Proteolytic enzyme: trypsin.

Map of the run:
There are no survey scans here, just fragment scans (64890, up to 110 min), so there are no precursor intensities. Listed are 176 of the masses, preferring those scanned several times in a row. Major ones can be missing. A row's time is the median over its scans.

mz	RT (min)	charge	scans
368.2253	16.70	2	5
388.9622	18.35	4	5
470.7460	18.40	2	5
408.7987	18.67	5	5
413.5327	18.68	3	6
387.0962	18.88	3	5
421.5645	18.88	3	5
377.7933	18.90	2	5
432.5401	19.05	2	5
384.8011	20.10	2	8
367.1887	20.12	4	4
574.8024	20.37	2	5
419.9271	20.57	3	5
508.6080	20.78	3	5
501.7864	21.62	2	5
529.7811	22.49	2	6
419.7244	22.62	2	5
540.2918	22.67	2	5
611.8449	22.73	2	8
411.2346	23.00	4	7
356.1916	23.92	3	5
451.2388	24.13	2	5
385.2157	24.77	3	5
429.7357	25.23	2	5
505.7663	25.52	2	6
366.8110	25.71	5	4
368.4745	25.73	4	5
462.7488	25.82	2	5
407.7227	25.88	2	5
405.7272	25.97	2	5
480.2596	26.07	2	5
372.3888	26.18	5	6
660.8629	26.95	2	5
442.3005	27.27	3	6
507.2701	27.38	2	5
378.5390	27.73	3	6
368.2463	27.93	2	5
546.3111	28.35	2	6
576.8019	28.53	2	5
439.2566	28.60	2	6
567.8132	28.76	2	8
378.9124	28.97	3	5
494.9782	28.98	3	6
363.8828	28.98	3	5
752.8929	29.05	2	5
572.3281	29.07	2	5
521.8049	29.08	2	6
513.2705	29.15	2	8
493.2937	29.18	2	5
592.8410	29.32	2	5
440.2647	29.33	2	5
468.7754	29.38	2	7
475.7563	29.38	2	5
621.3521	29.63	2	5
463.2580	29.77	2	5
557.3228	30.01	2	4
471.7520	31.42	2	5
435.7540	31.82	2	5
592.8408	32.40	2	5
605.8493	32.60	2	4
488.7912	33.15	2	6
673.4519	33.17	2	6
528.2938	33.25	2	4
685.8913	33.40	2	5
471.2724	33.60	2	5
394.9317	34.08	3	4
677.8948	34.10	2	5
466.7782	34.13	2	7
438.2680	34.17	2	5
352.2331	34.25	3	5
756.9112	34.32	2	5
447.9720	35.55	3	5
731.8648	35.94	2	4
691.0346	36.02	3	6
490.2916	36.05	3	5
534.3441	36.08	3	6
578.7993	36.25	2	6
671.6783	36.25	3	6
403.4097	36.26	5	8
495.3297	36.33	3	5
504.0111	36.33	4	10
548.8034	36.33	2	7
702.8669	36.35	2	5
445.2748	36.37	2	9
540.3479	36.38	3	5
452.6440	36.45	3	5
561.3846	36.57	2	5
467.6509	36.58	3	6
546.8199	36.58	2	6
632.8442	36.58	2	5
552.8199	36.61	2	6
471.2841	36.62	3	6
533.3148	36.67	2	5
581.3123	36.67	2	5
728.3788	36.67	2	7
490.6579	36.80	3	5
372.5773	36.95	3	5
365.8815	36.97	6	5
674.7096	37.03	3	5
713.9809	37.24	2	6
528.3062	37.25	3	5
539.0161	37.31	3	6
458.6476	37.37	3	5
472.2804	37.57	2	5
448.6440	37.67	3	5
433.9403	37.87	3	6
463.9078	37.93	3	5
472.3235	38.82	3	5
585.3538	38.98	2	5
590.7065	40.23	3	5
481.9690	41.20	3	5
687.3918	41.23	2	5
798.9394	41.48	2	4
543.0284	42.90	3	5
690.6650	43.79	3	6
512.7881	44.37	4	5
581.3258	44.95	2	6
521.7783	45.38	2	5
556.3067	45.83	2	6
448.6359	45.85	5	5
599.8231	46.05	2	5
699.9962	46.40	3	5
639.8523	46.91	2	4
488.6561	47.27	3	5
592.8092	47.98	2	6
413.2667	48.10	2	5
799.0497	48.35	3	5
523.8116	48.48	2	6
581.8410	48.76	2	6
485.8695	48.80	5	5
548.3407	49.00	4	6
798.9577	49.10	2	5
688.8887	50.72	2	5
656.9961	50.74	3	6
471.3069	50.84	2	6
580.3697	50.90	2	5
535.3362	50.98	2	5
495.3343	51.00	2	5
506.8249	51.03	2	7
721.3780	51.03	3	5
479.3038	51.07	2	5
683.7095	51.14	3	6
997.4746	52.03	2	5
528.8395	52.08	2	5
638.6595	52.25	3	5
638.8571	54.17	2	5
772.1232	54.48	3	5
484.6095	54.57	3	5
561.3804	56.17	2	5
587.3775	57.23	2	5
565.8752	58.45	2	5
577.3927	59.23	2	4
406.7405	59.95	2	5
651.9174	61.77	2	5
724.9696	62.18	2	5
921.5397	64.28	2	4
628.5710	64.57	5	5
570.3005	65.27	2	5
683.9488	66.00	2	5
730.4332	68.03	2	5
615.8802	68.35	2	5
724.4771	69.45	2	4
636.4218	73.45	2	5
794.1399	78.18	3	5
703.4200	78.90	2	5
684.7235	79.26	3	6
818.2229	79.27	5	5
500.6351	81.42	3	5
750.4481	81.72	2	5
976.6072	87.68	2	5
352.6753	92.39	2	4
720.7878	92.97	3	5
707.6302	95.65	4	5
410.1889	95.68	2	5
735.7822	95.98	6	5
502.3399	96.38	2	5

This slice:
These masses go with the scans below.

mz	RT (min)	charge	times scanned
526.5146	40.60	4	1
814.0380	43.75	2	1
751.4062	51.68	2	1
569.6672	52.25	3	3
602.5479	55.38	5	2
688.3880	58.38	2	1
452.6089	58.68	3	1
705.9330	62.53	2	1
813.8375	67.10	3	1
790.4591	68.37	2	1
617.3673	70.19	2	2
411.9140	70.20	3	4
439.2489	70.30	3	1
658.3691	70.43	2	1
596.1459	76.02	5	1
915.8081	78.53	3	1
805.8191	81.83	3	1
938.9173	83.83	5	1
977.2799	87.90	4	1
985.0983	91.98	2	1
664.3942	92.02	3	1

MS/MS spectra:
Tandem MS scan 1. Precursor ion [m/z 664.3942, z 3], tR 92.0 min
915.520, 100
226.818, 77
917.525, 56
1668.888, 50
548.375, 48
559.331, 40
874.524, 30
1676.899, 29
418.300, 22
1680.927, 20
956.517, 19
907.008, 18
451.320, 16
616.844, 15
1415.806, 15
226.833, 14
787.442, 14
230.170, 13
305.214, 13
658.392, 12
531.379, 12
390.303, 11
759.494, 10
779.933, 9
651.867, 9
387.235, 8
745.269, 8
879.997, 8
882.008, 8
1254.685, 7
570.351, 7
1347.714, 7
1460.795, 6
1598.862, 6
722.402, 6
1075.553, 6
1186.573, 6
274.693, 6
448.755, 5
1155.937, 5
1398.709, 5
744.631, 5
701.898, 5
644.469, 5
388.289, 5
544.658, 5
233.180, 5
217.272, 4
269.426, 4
Leading candidate: unassigned

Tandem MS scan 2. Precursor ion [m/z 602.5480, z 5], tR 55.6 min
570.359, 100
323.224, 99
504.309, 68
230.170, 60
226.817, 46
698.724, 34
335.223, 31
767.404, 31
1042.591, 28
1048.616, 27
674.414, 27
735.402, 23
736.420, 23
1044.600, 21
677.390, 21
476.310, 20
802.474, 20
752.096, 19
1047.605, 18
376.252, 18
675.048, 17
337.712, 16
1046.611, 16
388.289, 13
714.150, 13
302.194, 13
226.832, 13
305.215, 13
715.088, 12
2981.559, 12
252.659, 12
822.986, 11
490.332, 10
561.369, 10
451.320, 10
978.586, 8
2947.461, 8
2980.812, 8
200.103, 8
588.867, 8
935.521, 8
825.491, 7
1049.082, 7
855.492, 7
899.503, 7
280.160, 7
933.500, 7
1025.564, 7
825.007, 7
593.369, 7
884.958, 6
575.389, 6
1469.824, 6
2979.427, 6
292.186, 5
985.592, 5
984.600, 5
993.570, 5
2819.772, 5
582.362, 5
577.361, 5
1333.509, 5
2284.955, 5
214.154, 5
Leading candidate: no reliable match

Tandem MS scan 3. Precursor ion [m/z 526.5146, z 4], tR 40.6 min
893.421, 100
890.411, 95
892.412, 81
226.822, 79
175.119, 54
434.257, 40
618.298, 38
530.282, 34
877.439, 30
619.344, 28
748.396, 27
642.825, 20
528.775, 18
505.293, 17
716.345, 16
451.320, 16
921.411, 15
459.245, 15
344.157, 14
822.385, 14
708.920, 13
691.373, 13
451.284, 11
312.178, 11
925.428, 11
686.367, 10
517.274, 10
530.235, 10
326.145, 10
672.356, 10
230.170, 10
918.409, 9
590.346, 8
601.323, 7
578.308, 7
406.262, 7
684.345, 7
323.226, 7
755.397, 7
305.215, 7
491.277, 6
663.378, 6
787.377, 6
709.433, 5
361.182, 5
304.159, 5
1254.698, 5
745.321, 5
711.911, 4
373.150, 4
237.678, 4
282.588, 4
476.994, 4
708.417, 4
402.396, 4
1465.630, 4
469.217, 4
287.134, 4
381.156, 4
Leading candidate: (tmtpro)-EQGVNSHVEM(ox)AAAFHR (0.98)
Labelled peaks: 175.12 -> y1, 305.22 -> intact tag, 312.18 -> y2, 406.26 -> a1, 434.26 -> b1, 459.25 -> y3, 528.78 -> b7++, 530.28 -> y4, 578.31 -> b8++, 601.32 -> y5, 619.34 -> b3, 642.83 -> b9++, 672.36 -> y6, 716.35 -> b10++, 755.40 -> y7-CH4SO, 787.38 -> b12++

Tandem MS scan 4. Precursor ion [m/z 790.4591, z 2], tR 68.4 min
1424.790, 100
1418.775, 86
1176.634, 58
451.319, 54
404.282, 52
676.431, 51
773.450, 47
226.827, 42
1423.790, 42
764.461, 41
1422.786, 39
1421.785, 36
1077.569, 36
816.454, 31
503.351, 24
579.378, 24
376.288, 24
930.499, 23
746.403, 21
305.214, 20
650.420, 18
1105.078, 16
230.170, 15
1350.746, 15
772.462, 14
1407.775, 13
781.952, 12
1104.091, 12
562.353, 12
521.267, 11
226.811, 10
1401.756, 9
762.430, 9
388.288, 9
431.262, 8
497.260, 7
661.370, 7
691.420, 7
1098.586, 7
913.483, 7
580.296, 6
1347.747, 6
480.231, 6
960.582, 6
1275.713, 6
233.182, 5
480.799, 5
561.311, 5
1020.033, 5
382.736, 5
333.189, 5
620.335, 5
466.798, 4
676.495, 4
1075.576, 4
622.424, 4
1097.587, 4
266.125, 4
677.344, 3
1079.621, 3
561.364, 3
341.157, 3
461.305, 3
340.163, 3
Leading candidate: (tmtpro)-VVFNPVVSTSAR (0.99)
Labelled peaks: 305.21 -> intact tag, 333.19 -> y3, 376.29 -> a1, 404.28 -> b1, 503.35 -> b2, 521.27 -> y5, 620.34 -> y6, 622.42 -> a3, 650.42 -> b3, 764.46 -> b4, 781.95 -> p-NH3++, 816.45 -> y8, 930.50 -> y9, 960.58 -> b6, 1077.57 -> y10, 1176.63 -> y11

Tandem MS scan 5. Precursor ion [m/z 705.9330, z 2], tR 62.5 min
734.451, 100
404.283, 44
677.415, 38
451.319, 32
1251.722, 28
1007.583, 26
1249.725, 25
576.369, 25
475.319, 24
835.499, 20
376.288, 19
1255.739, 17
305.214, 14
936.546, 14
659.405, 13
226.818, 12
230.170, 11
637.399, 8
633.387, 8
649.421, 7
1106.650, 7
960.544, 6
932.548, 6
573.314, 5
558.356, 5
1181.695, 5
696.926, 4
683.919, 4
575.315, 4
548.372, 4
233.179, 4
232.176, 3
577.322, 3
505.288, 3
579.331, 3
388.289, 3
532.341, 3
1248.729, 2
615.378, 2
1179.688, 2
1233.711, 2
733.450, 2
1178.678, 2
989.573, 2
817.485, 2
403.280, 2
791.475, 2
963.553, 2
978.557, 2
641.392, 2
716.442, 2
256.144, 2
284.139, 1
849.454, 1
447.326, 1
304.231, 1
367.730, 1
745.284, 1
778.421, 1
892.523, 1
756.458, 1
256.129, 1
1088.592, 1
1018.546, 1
Leading candidate: (tmtpro)-VATTPWK(tmtpro) (0.99)
Labelled peaks: 256.14 -> int(PW-CO), 284.14 -> int(PW), 305.21 -> intact tag, 376.29 -> a1, 404.28 -> b1, 447.33 -> a2, 451.32 -> y1, 475.32 -> b2, 548.37 -> a3, 558.36 -> b3-H2O, 576.37 -> b3, 637.40 -> y2, 649.42 -> a4, 659.41 -> b4-H2O, 677.42 -> b4, 696.93 -> p-H2O++, 716.44 -> y3-H2O, 734.45 -> y3, 756.46 -> b5-H2O, 817.49 -> y4-H2O, 835.50 -> y4, 932.55 -> a6, 936.55 -> y5, 960.54 -> b6, 989.57 -> y6-H2O, 1007.58 -> y6

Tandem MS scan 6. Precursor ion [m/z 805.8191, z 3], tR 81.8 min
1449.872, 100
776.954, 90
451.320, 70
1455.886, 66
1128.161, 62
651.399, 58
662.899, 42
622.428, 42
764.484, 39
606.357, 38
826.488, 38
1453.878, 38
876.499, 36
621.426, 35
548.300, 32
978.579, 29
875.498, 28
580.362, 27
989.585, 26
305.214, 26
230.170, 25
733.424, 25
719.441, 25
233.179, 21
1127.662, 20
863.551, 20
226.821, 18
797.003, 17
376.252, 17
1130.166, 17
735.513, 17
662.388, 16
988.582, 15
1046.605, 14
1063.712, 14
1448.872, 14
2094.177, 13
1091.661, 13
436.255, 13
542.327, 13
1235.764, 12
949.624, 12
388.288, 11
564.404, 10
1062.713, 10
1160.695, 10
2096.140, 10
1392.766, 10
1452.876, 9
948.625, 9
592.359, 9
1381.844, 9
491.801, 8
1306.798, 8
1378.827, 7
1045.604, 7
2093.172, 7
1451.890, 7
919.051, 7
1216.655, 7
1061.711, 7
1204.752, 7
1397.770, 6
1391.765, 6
Leading candidate: (tmtpro)-MNK(tmtpro)TQLIDVIAEK(tmtpro) (0.99)
Labelled peaks: 305.21 -> intact tag, 436.26 -> b1, 451.32 -> y1, 491.80 -> b3++, 542.33 -> b4++, 580.36 -> y2, 606.36 -> b5++, 651.40 -> y3, 662.90 -> b6++, 719.44 -> b7++, 764.48 -> y4, 776.95 -> b8++, 826.49 -> b9++, 863.55 -> y5, 978.58 -> y6, 1091.66 -> y7, 1204.75 -> y8

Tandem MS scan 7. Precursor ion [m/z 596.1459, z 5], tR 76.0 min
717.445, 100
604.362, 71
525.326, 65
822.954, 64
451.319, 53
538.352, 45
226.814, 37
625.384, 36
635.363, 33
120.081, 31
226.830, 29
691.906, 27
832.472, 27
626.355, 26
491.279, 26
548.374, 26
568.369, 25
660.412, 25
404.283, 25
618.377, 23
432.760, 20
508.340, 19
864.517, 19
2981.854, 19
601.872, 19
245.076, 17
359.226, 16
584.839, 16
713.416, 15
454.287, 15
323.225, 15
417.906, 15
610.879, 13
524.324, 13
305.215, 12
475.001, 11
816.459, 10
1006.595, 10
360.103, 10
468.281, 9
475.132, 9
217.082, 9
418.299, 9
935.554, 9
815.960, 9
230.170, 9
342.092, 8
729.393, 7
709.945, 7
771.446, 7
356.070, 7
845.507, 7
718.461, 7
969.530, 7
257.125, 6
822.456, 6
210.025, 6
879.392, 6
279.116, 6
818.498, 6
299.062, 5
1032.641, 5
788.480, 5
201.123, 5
Leading candidate: no reliable match

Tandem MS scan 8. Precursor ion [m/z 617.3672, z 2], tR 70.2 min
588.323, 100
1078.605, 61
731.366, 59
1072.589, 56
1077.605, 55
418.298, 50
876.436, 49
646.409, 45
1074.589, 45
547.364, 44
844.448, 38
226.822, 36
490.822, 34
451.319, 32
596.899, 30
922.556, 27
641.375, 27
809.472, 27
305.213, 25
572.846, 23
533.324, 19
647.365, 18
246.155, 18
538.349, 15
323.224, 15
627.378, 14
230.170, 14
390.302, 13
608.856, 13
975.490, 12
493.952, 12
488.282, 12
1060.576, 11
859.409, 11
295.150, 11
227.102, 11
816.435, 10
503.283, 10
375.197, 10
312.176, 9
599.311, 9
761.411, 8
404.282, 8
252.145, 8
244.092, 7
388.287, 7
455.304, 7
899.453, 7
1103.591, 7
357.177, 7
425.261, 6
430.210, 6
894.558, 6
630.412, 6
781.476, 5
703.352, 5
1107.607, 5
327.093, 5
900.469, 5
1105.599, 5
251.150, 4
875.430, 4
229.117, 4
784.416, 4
Leading candidate: (tmtpro)-LLDYLHR (0.98)
Labelled peaks: 295.15 -> y2-NH3, 305.21 -> intact tag, 312.18 -> y2, 390.30 -> a1, 418.30 -> b1, 425.26 -> y3, 588.32 -> y4, 608.86 -> p-NH3++, 646.41 -> b3, 703.35 -> y5, 781.48 -> a4, 809.47 -> b4, 816.44 -> y6, 894.56 -> a5, 922.56 -> b5
Probable co-eluting peptide: (tmtpro)-LDNNDMIDQLEAR (3+), giving 246.16 -> y2, 375.20 -> y3, 488.28 -> y4, 533.32 -> b2, 647.37 -> b3, 731.37 -> y6, 761.41 -> b4, 844.45 -> y7, 876.44 -> b5, 975.49 -> y8

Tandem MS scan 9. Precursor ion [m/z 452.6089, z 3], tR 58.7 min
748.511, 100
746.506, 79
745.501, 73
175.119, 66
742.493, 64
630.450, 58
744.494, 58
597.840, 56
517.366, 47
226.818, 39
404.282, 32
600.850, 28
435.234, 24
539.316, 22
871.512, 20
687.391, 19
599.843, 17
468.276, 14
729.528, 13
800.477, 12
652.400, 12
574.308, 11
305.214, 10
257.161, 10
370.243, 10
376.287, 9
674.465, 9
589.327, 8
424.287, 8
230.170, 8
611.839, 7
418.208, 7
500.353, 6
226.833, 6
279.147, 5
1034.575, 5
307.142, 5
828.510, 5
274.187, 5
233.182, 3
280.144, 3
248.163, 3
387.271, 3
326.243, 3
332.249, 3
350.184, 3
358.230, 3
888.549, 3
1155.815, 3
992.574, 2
Leading candidate: (tmtpro)-YALLRPYR (0.80) / anything else (0.20)
Labelled peaks: 175.12 -> y1, 305.21 -> intact tag, 418.21 -> y3-NH3, 435.23 -> y3, 468.28 -> b1, 539.32 -> b2, 574.31 -> y4-NH3, 652.40 -> b3, 687.39 -> y5-NH3, 800.48 -> y6-NH3, 871.51 -> y7-NH3, 888.55 -> y7

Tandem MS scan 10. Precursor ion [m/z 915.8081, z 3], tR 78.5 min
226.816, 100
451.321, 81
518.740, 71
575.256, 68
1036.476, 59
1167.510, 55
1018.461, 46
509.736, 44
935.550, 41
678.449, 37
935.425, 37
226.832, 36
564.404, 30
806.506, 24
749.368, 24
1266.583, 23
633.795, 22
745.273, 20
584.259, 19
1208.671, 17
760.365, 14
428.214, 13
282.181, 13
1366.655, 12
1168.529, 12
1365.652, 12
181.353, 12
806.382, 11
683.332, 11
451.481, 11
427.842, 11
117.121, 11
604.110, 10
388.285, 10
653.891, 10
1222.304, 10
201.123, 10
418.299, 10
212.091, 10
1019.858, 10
Leading candidate: (tmtpro)-VDDDGETMVVTASSVEQNLK(tmtpro) (0.99)
Labelled peaks: 201.12 -> int(VT), 451.32 -> y1, 564.40 -> y2, 678.45 -> y3, 749.37 -> b4, 806.38 -> b5, 806.51 -> y4, 935.43 -> b6, 935.55 -> y5, 1018.46 -> b7-H2O, 1036.48 -> b7, 1167.51 -> b8, 1208.67 -> y8, 1266.58 -> b9, 1365.65 -> b10, 1366.66 -> b10 M+1

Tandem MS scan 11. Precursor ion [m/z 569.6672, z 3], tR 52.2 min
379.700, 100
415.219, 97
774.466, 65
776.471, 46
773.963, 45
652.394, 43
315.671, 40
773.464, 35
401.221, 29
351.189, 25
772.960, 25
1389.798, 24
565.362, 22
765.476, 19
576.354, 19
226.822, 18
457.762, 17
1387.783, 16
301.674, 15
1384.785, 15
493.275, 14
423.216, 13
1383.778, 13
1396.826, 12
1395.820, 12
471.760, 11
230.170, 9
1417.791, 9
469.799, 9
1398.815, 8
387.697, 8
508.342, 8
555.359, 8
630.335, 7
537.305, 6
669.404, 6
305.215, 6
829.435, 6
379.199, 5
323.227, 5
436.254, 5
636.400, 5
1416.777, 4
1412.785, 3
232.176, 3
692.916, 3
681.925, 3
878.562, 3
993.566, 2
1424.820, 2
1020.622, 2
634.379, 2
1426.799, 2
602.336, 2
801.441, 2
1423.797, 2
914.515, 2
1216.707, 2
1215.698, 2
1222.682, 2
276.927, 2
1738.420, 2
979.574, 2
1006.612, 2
Leading candidate: (tmtpro)-MGHAGAIISGGK(tmtpro) (0.99)
Labelled peaks: 305.22 -> intact tag, 315.67 -> b3++, 351.19 -> b4++, 379.70 -> b5++, 415.22 -> b6++, 436.25 -> b1, 471.76 -> b7++, 493.28 -> b2, 508.34 -> y2, 565.36 -> y3, 602.34 -> a3, 630.34 -> b3, 634.38 -> y4-H2O, 652.39 -> y4, 765.48 -> y5, 829.44 -> b6, 878.56 -> y6, 1006.61 -> y8

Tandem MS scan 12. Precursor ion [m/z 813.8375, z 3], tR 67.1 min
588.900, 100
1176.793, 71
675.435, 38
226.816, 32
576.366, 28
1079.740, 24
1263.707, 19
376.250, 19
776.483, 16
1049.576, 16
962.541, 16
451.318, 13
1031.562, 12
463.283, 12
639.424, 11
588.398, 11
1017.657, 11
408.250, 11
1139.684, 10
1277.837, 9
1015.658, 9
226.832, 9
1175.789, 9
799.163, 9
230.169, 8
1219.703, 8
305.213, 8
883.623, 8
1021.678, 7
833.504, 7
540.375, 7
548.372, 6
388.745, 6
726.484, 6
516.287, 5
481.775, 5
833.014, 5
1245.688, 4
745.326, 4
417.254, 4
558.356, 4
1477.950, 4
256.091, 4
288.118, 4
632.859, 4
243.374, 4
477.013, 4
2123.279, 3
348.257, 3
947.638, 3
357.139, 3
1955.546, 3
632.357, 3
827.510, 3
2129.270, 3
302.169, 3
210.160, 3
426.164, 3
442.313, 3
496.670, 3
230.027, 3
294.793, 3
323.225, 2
Leading candidate: (tmtpro)-ASIVTGESLTPPVK(tmtpro)K(tmtpro) (0.99)
Labelled peaks: 288.12 -> int(TGE), 302.17 -> int(SLT), 305.21 -> intact tag, 348.26 -> a1, 376.25 -> b1, 442.31 -> y2++, 451.32 -> y1, 463.28 -> b2, 540.38 -> y4++, 548.37 -> a3, 558.36 -> b3-H2O, 576.37 -> b3, 588.90 -> y5++, 639.42 -> y6++, 675.44 -> b4, 726.48 -> int(PPVK(tmtpro)), 776.48 -> b5, 833.50 -> b6, 883.62 -> y2, 962.54 -> b7, 1031.56 -> b8-H2O, 1049.58 -> b8, 1079.74 -> y4, 1176.79 -> y5, 1245.69 -> b10-H2O, 1263.71 -> b10, 1277.84 -> y6, 1477.95 -> y8

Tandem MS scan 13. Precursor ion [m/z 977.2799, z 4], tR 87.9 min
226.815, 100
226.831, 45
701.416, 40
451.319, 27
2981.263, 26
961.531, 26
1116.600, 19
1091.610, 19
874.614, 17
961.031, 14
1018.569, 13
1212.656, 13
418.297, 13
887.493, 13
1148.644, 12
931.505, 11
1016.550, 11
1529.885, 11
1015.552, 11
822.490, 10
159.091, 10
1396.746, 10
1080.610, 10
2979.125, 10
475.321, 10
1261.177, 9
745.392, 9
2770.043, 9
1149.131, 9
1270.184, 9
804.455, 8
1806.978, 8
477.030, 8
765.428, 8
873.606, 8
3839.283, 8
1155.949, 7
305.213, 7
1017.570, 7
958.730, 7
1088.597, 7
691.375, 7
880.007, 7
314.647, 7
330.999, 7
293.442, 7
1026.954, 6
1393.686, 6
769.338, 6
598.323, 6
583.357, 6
Leading candidate: (tmtpro)-LGPEWQTPGVNGANFIYDINHLAYRPNLK(tmtpro) (0.90)
Labelled peaks: 159.09 -> imm. W, 305.21 -> intact tag, 418.30 -> b1, 451.32 -> y1, 475.32 -> b2, 583.36 -> y7++, 701.42 -> b4, 887.49 -> b5, 961.03 -> y13++, 961.53 -> y13++ M+1, 1015.55 -> b6, 1016.55 -> b6 M+1, 1017.57 -> y14++, 1088.60 -> a7, 1116.60 -> b7, 1529.89 -> y10

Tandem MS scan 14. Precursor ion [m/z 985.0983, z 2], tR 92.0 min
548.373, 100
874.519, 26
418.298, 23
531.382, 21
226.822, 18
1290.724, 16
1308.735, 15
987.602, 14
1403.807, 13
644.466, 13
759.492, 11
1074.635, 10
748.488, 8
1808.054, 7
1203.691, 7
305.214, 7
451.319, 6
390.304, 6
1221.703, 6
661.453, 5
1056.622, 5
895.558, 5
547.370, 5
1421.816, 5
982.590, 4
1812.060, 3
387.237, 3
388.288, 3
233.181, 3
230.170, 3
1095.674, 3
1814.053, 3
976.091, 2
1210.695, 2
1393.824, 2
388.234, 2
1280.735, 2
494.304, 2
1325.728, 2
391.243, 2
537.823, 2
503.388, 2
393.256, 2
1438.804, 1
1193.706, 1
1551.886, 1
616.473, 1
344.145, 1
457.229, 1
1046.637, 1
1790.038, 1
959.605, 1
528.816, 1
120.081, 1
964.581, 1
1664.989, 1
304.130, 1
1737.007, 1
Leading candidate: (tmtpro)-LLIDDLSFSIPK(tmtpro) (0.99)
Labelled peaks: 120.08 -> imm. F, 305.21 -> intact tag, 344.15 -> int(IDD), 390.30 -> a1, 418.30 -> b1, 451.32 -> y1, 457.23 -> int(LIDD), 503.39 -> a2, 531.38 -> b2, 548.37 -> y2, 616.47 -> a3, 644.47 -> b3, 661.45 -> y3, 748.49 -> y4, 759.49 -> b4, 874.52 -> b5, 895.56 -> y5, 959.61 -> a6, 964.58 -> y6-H2O, 976.09 -> p-H2O++, 982.59 -> y6, 987.60 -> b6, 1046.64 -> a7, 1056.62 -> b7-H2O, 1074.64 -> b7, 1095.67 -> y7, 1193.71 -> a8, 1203.69 -> b8-H2O, 1210.70 -> y8, 1221.70 -> b8, 1280.74 -> a9, 1290.72 -> b9-H2O, 1308.74 -> b9, 1325.73 -> y9, 1393.82 -> a10, 1403.81 -> b10-H2O, 1421.82 -> b10, 1438.80 -> y10, 1551.89 -> y11

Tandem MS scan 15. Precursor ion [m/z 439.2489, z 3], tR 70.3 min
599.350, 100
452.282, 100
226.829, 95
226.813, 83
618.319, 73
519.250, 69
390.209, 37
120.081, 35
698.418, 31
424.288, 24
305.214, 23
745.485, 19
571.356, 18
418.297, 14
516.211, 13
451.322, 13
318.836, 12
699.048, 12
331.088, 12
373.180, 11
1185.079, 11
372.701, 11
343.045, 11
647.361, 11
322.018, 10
Leading candidate: (tmtpro)-FFVVEQSR (0.99)
Labelled peaks: 120.08 -> imm. F, 305.21 -> intact tag, 373.18 -> y3-NH3, 390.21 -> y3, 424.29 -> a1, 452.28 -> b1, 519.25 -> y4, 571.36 -> a2, 599.35 -> b2, 618.32 -> y5, 698.42 -> b3

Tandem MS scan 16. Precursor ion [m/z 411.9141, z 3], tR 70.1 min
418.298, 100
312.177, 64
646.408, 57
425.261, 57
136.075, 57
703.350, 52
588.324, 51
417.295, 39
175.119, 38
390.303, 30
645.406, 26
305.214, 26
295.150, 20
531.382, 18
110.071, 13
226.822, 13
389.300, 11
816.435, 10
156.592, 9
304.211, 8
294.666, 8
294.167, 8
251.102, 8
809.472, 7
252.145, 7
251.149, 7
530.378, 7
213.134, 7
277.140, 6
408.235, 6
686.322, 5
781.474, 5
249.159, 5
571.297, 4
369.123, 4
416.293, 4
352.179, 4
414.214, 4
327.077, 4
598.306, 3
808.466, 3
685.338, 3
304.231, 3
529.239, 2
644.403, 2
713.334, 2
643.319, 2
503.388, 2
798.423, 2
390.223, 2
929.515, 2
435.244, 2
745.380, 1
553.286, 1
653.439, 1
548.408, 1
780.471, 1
The same neutral mass as scan 8, in a different charge state and at about the same time. Recurring here: that scan's b1, b3, b4, y2, y3, y4, y5 and y6.
Leading candidate: (tmtpro)-LLDYLHR (0.99)
Labelled peaks: 110.07 -> imm. H, 136.08 -> imm. Y, 156.59 -> y2++, 175.12 -> y1, 213.13 -> y3++, 251.15 -> int(LH), 294.17 -> y2-H2O, 294.67 -> y4++, 295.15 -> y2-NH3, 305.21 -> intact tag, 312.18 -> y2, 352.18 -> y5++, 390.30 -> a1, 408.24 -> y3-NH3, 414.21 -> int(YLH), 418.30 -> b1, 425.26 -> y3, 503.39 -> a2, 529.24 -> int(DYLH), 531.38 -> b2, 571.30 -> y4-NH3, 588.32 -> y4, 646.41 -> b3, 685.34 -> y5-H2O, 686.32 -> y5-NH3, 703.35 -> y5, 781.47 -> a4, 798.42 -> y6-H2O, 809.47 -> b4, 816.44 -> y6

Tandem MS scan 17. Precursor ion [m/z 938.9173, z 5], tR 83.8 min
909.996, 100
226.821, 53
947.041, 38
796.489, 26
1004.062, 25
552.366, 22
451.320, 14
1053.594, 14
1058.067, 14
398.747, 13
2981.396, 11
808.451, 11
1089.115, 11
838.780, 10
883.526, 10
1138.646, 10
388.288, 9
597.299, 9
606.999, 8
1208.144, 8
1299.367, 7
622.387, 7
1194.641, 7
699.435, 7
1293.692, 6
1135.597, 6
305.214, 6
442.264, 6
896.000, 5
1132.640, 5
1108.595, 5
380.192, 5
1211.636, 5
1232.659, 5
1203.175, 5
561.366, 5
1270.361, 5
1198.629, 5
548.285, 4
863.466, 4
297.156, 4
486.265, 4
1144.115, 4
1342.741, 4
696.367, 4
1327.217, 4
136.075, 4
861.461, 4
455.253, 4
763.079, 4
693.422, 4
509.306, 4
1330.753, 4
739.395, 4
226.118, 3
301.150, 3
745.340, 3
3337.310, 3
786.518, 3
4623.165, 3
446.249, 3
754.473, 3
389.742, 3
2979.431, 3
Leading candidate: (tmtpro)-GFIADTEGYQK(tmtpro)PAGATAQVAVNPSSDRLQLLSPFTK(tmtpro) (0.99)
Labelled peaks: 136.08 -> imm. Y, 226.12 -> int(PAG), 297.16 -> int(PAGA), 301.15 -> int(TAQ), 305.21 -> intact tag, 389.74 -> y4-H2O++, 398.75 -> y4++, 442.26 -> y5++, 451.32 -> y1, 509.31 -> b2, 552.37 -> y2, 561.37 -> int(QK(tmtpro)), 622.39 -> b3, 693.42 -> b4, 699.44 -> y3, 796.49 -> y4, 808.45 -> b5, 883.53 -> y5, 910.00 -> b11++, 947.04 -> y14++, 1004.06 -> y15++, 1053.59 -> y16++, 1058.07 -> b15++, 1089.12 -> y17++, 1108.60 -> b16++, 1135.60 -> b17-NH3++, 1138.65 -> y18++, 1144.12 -> b17++, 1194.64 -> b29+++, 1208.14 -> b18++, 1342.74 -> b21++

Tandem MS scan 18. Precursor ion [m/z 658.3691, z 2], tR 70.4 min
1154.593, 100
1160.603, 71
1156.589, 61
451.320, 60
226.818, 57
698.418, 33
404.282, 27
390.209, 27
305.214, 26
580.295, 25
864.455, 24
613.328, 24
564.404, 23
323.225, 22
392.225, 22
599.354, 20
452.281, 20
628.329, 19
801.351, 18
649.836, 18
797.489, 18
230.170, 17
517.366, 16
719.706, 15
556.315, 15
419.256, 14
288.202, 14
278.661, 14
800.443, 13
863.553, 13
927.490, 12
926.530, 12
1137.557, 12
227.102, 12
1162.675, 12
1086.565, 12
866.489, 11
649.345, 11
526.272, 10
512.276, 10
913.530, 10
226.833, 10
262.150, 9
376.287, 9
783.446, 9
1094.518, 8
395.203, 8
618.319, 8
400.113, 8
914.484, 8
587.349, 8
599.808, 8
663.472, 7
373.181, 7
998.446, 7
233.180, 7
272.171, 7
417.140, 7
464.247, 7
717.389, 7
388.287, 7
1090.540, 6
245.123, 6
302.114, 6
Same neutral mass as scan 15, at another charge and at about the same time. Shared peaks include scan 15's b1, b2, b3, y3 and y5.
Leading candidate: (tmtpro)-FFVVEQSR (0.99)
Labelled peaks: 245.12 -> y2-NH3, 262.15 -> y2, 305.21 -> intact tag, 373.18 -> y3-NH3, 390.21 -> y3, 452.28 -> b1, 599.35 -> b2, 618.32 -> y5, 698.42 -> b3, 717.39 -> y6, 797.49 -> b4, 864.46 -> y7, 926.53 -> b5

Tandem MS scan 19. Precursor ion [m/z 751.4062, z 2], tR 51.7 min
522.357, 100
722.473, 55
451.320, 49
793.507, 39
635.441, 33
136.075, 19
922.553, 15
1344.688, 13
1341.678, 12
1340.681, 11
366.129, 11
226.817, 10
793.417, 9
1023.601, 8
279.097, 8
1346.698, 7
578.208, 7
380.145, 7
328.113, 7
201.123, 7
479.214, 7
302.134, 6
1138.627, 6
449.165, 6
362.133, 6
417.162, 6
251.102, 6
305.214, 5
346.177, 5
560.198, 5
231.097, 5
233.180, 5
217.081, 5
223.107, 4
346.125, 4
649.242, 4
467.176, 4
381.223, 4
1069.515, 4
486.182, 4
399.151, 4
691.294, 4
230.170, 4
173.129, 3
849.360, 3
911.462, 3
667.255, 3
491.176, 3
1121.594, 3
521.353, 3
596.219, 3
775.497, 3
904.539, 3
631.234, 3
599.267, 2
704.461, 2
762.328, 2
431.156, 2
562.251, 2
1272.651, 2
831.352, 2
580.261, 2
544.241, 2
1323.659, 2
Leading candidate: LSYDTEASIAK(tmtpro) (0.99)
Labelled peaks: 136.08 -> imm. Y, 173.13 -> a2, 201.12 -> b2, 217.08 -> int(DT), 223.11 -> int(SY-CO), 231.10 -> int(TE), 251.10 -> int(SY), 279.10 -> int(YD), 302.13 -> int(TEA), 305.21 -> intact tag, 328.11 -> int(DTE-H2O), 346.13 -> int(DTE), 346.18 -> b3-H2O, 362.13 -> int(YDT-H2O), 366.13 -> int(SYD), 380.15 -> int(YDT), 417.16 -> int(DTEA), 451.32 -> y1, 467.18 -> int(SYDT), 479.21 -> b4, 522.36 -> y2, 562.25 -> b5-H2O, 580.26 -> b5, 635.44 -> y3, 691.29 -> b6-H2O, 704.46 -> y4-H2O, 722.47 -> y4, 762.33 -> b7-H2O, 775.50 -> y5-H2O, 793.51 -> y5, 849.36 -> b8-H2O, 904.54 -> y6-H2O, 922.55 -> y6, 1023.60 -> y7, 1121.59 -> y8-NH3, 1138.63 -> y8

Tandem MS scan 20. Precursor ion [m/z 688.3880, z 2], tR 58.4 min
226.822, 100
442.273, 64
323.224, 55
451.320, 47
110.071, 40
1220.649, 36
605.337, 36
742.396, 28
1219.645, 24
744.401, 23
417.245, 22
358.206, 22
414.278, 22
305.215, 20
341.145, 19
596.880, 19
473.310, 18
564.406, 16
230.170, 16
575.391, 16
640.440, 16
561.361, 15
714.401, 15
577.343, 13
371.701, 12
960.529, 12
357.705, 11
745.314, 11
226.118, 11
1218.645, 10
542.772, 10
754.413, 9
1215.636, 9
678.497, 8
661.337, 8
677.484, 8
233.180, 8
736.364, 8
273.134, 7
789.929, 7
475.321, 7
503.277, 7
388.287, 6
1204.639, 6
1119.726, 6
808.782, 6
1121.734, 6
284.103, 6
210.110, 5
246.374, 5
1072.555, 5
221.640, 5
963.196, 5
Leading candidate: unidentified

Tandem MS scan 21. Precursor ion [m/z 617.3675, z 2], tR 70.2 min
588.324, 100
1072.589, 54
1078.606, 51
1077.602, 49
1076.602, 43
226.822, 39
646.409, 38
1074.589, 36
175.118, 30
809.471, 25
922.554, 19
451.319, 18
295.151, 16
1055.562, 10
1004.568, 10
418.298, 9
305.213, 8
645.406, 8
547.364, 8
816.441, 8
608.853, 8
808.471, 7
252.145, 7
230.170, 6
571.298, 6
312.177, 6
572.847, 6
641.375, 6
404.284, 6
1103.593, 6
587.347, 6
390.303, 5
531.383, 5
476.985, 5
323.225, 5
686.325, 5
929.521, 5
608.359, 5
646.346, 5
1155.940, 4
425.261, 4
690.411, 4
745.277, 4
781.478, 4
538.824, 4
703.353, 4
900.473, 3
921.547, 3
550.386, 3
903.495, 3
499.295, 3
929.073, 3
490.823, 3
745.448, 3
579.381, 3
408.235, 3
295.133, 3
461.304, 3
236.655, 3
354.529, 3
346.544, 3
The same neutral mass as scan 16, at another charge and at about the same time. The peaks in common include scan 16's b3, b4, y1, y2, y3, y4, y5 and y6.
Leading candidate: (tmtpro)-LLDYLHR (0.99)
Labelled peaks: 175.12 -> y1, 295.15 -> y2-NH3, 305.21 -> intact tag, 312.18 -> y2, 390.30 -> a1, 408.24 -> y3-NH3, 418.30 -> b1, 425.26 -> y3, 531.38 -> b2, 571.30 -> y4-NH3, 588.32 -> y4, 608.36 -> p-H2O++, 608.85 -> p-NH3++, 646.41 -> b3, 686.33 -> y5-NH3, 703.35 -> y5, 781.48 -> a4, 809.47 -> b4, 816.44 -> y6, 922.55 -> b5

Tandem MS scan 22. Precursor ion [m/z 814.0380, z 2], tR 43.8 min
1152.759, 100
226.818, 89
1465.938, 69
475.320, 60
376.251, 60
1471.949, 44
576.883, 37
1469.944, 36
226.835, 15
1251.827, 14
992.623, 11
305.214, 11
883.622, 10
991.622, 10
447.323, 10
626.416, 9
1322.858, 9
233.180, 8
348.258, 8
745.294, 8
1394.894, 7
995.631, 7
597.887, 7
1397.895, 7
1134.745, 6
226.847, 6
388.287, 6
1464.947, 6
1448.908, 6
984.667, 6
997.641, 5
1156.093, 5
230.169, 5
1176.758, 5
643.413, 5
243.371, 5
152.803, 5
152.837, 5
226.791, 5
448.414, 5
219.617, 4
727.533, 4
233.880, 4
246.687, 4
Leading candidate: (tmtpro)-AVPATK(tmtpro)K(tmtpro) (0.90)
Labelled peaks: 305.21 -> intact tag, 348.26 -> a1, 376.25 -> b1, 447.32 -> a2, 475.32 -> b2, 576.88 -> y5++, 626.42 -> y6++, 643.41 -> b4, 883.62 -> y2, 984.67 -> y3, 1134.75 -> y5-H2O, 1152.76 -> y5, 1176.76 -> b6, 1251.83 -> y6

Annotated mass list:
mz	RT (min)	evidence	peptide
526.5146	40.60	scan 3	(tmtpro)-EQGVNSHVEM(ox)AAAFHR
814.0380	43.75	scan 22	(tmtpro)-AVPATK(tmtpro)K(tmtpro)
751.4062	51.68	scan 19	LSYDTEASIAK(tmtpro)
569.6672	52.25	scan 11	(tmtpro)-MGHAGAIISGGK(tmtpro)
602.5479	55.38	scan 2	unknown
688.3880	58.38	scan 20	unknown
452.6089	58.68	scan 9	(tmtpro)-YALLRPYR (uncertain)
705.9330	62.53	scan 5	(tmtpro)-VATTPWK(tmtpro)
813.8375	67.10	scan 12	(tmtpro)-ASIVTGESLTPPVK(tmtpro)K(tmtpro)
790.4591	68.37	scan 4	(tmtpro)-VVFNPVVSTSAR
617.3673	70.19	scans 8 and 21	(tmtpro)-LLDYLHR
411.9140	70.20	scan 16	(tmtpro)-LLDYLHR
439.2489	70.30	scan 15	(tmtpro)-FFVVEQSR
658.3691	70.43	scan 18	(tmtpro)-FFVVEQSR
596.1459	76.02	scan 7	unknown
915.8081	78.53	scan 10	(tmtpro)-VDDDGETMVVTASSVEQNLK(tmtpro)
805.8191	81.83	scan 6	(tmtpro)-MNK(tmtpro)TQLIDVIAEK(tmtpro)
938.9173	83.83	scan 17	(tmtpro)-GFIADTEGYQK(tmtpro)PAGATAQVAVNPSSDRLQLLSPFTK(tmtpro)
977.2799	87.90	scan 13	(tmtpro)-LGPEWQTPGVNGANFIYDINHLAYRPNLK(tmtpro)
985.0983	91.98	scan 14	(tmtpro)-LLIDDLSFSIPK(tmtpro)
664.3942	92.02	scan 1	unknown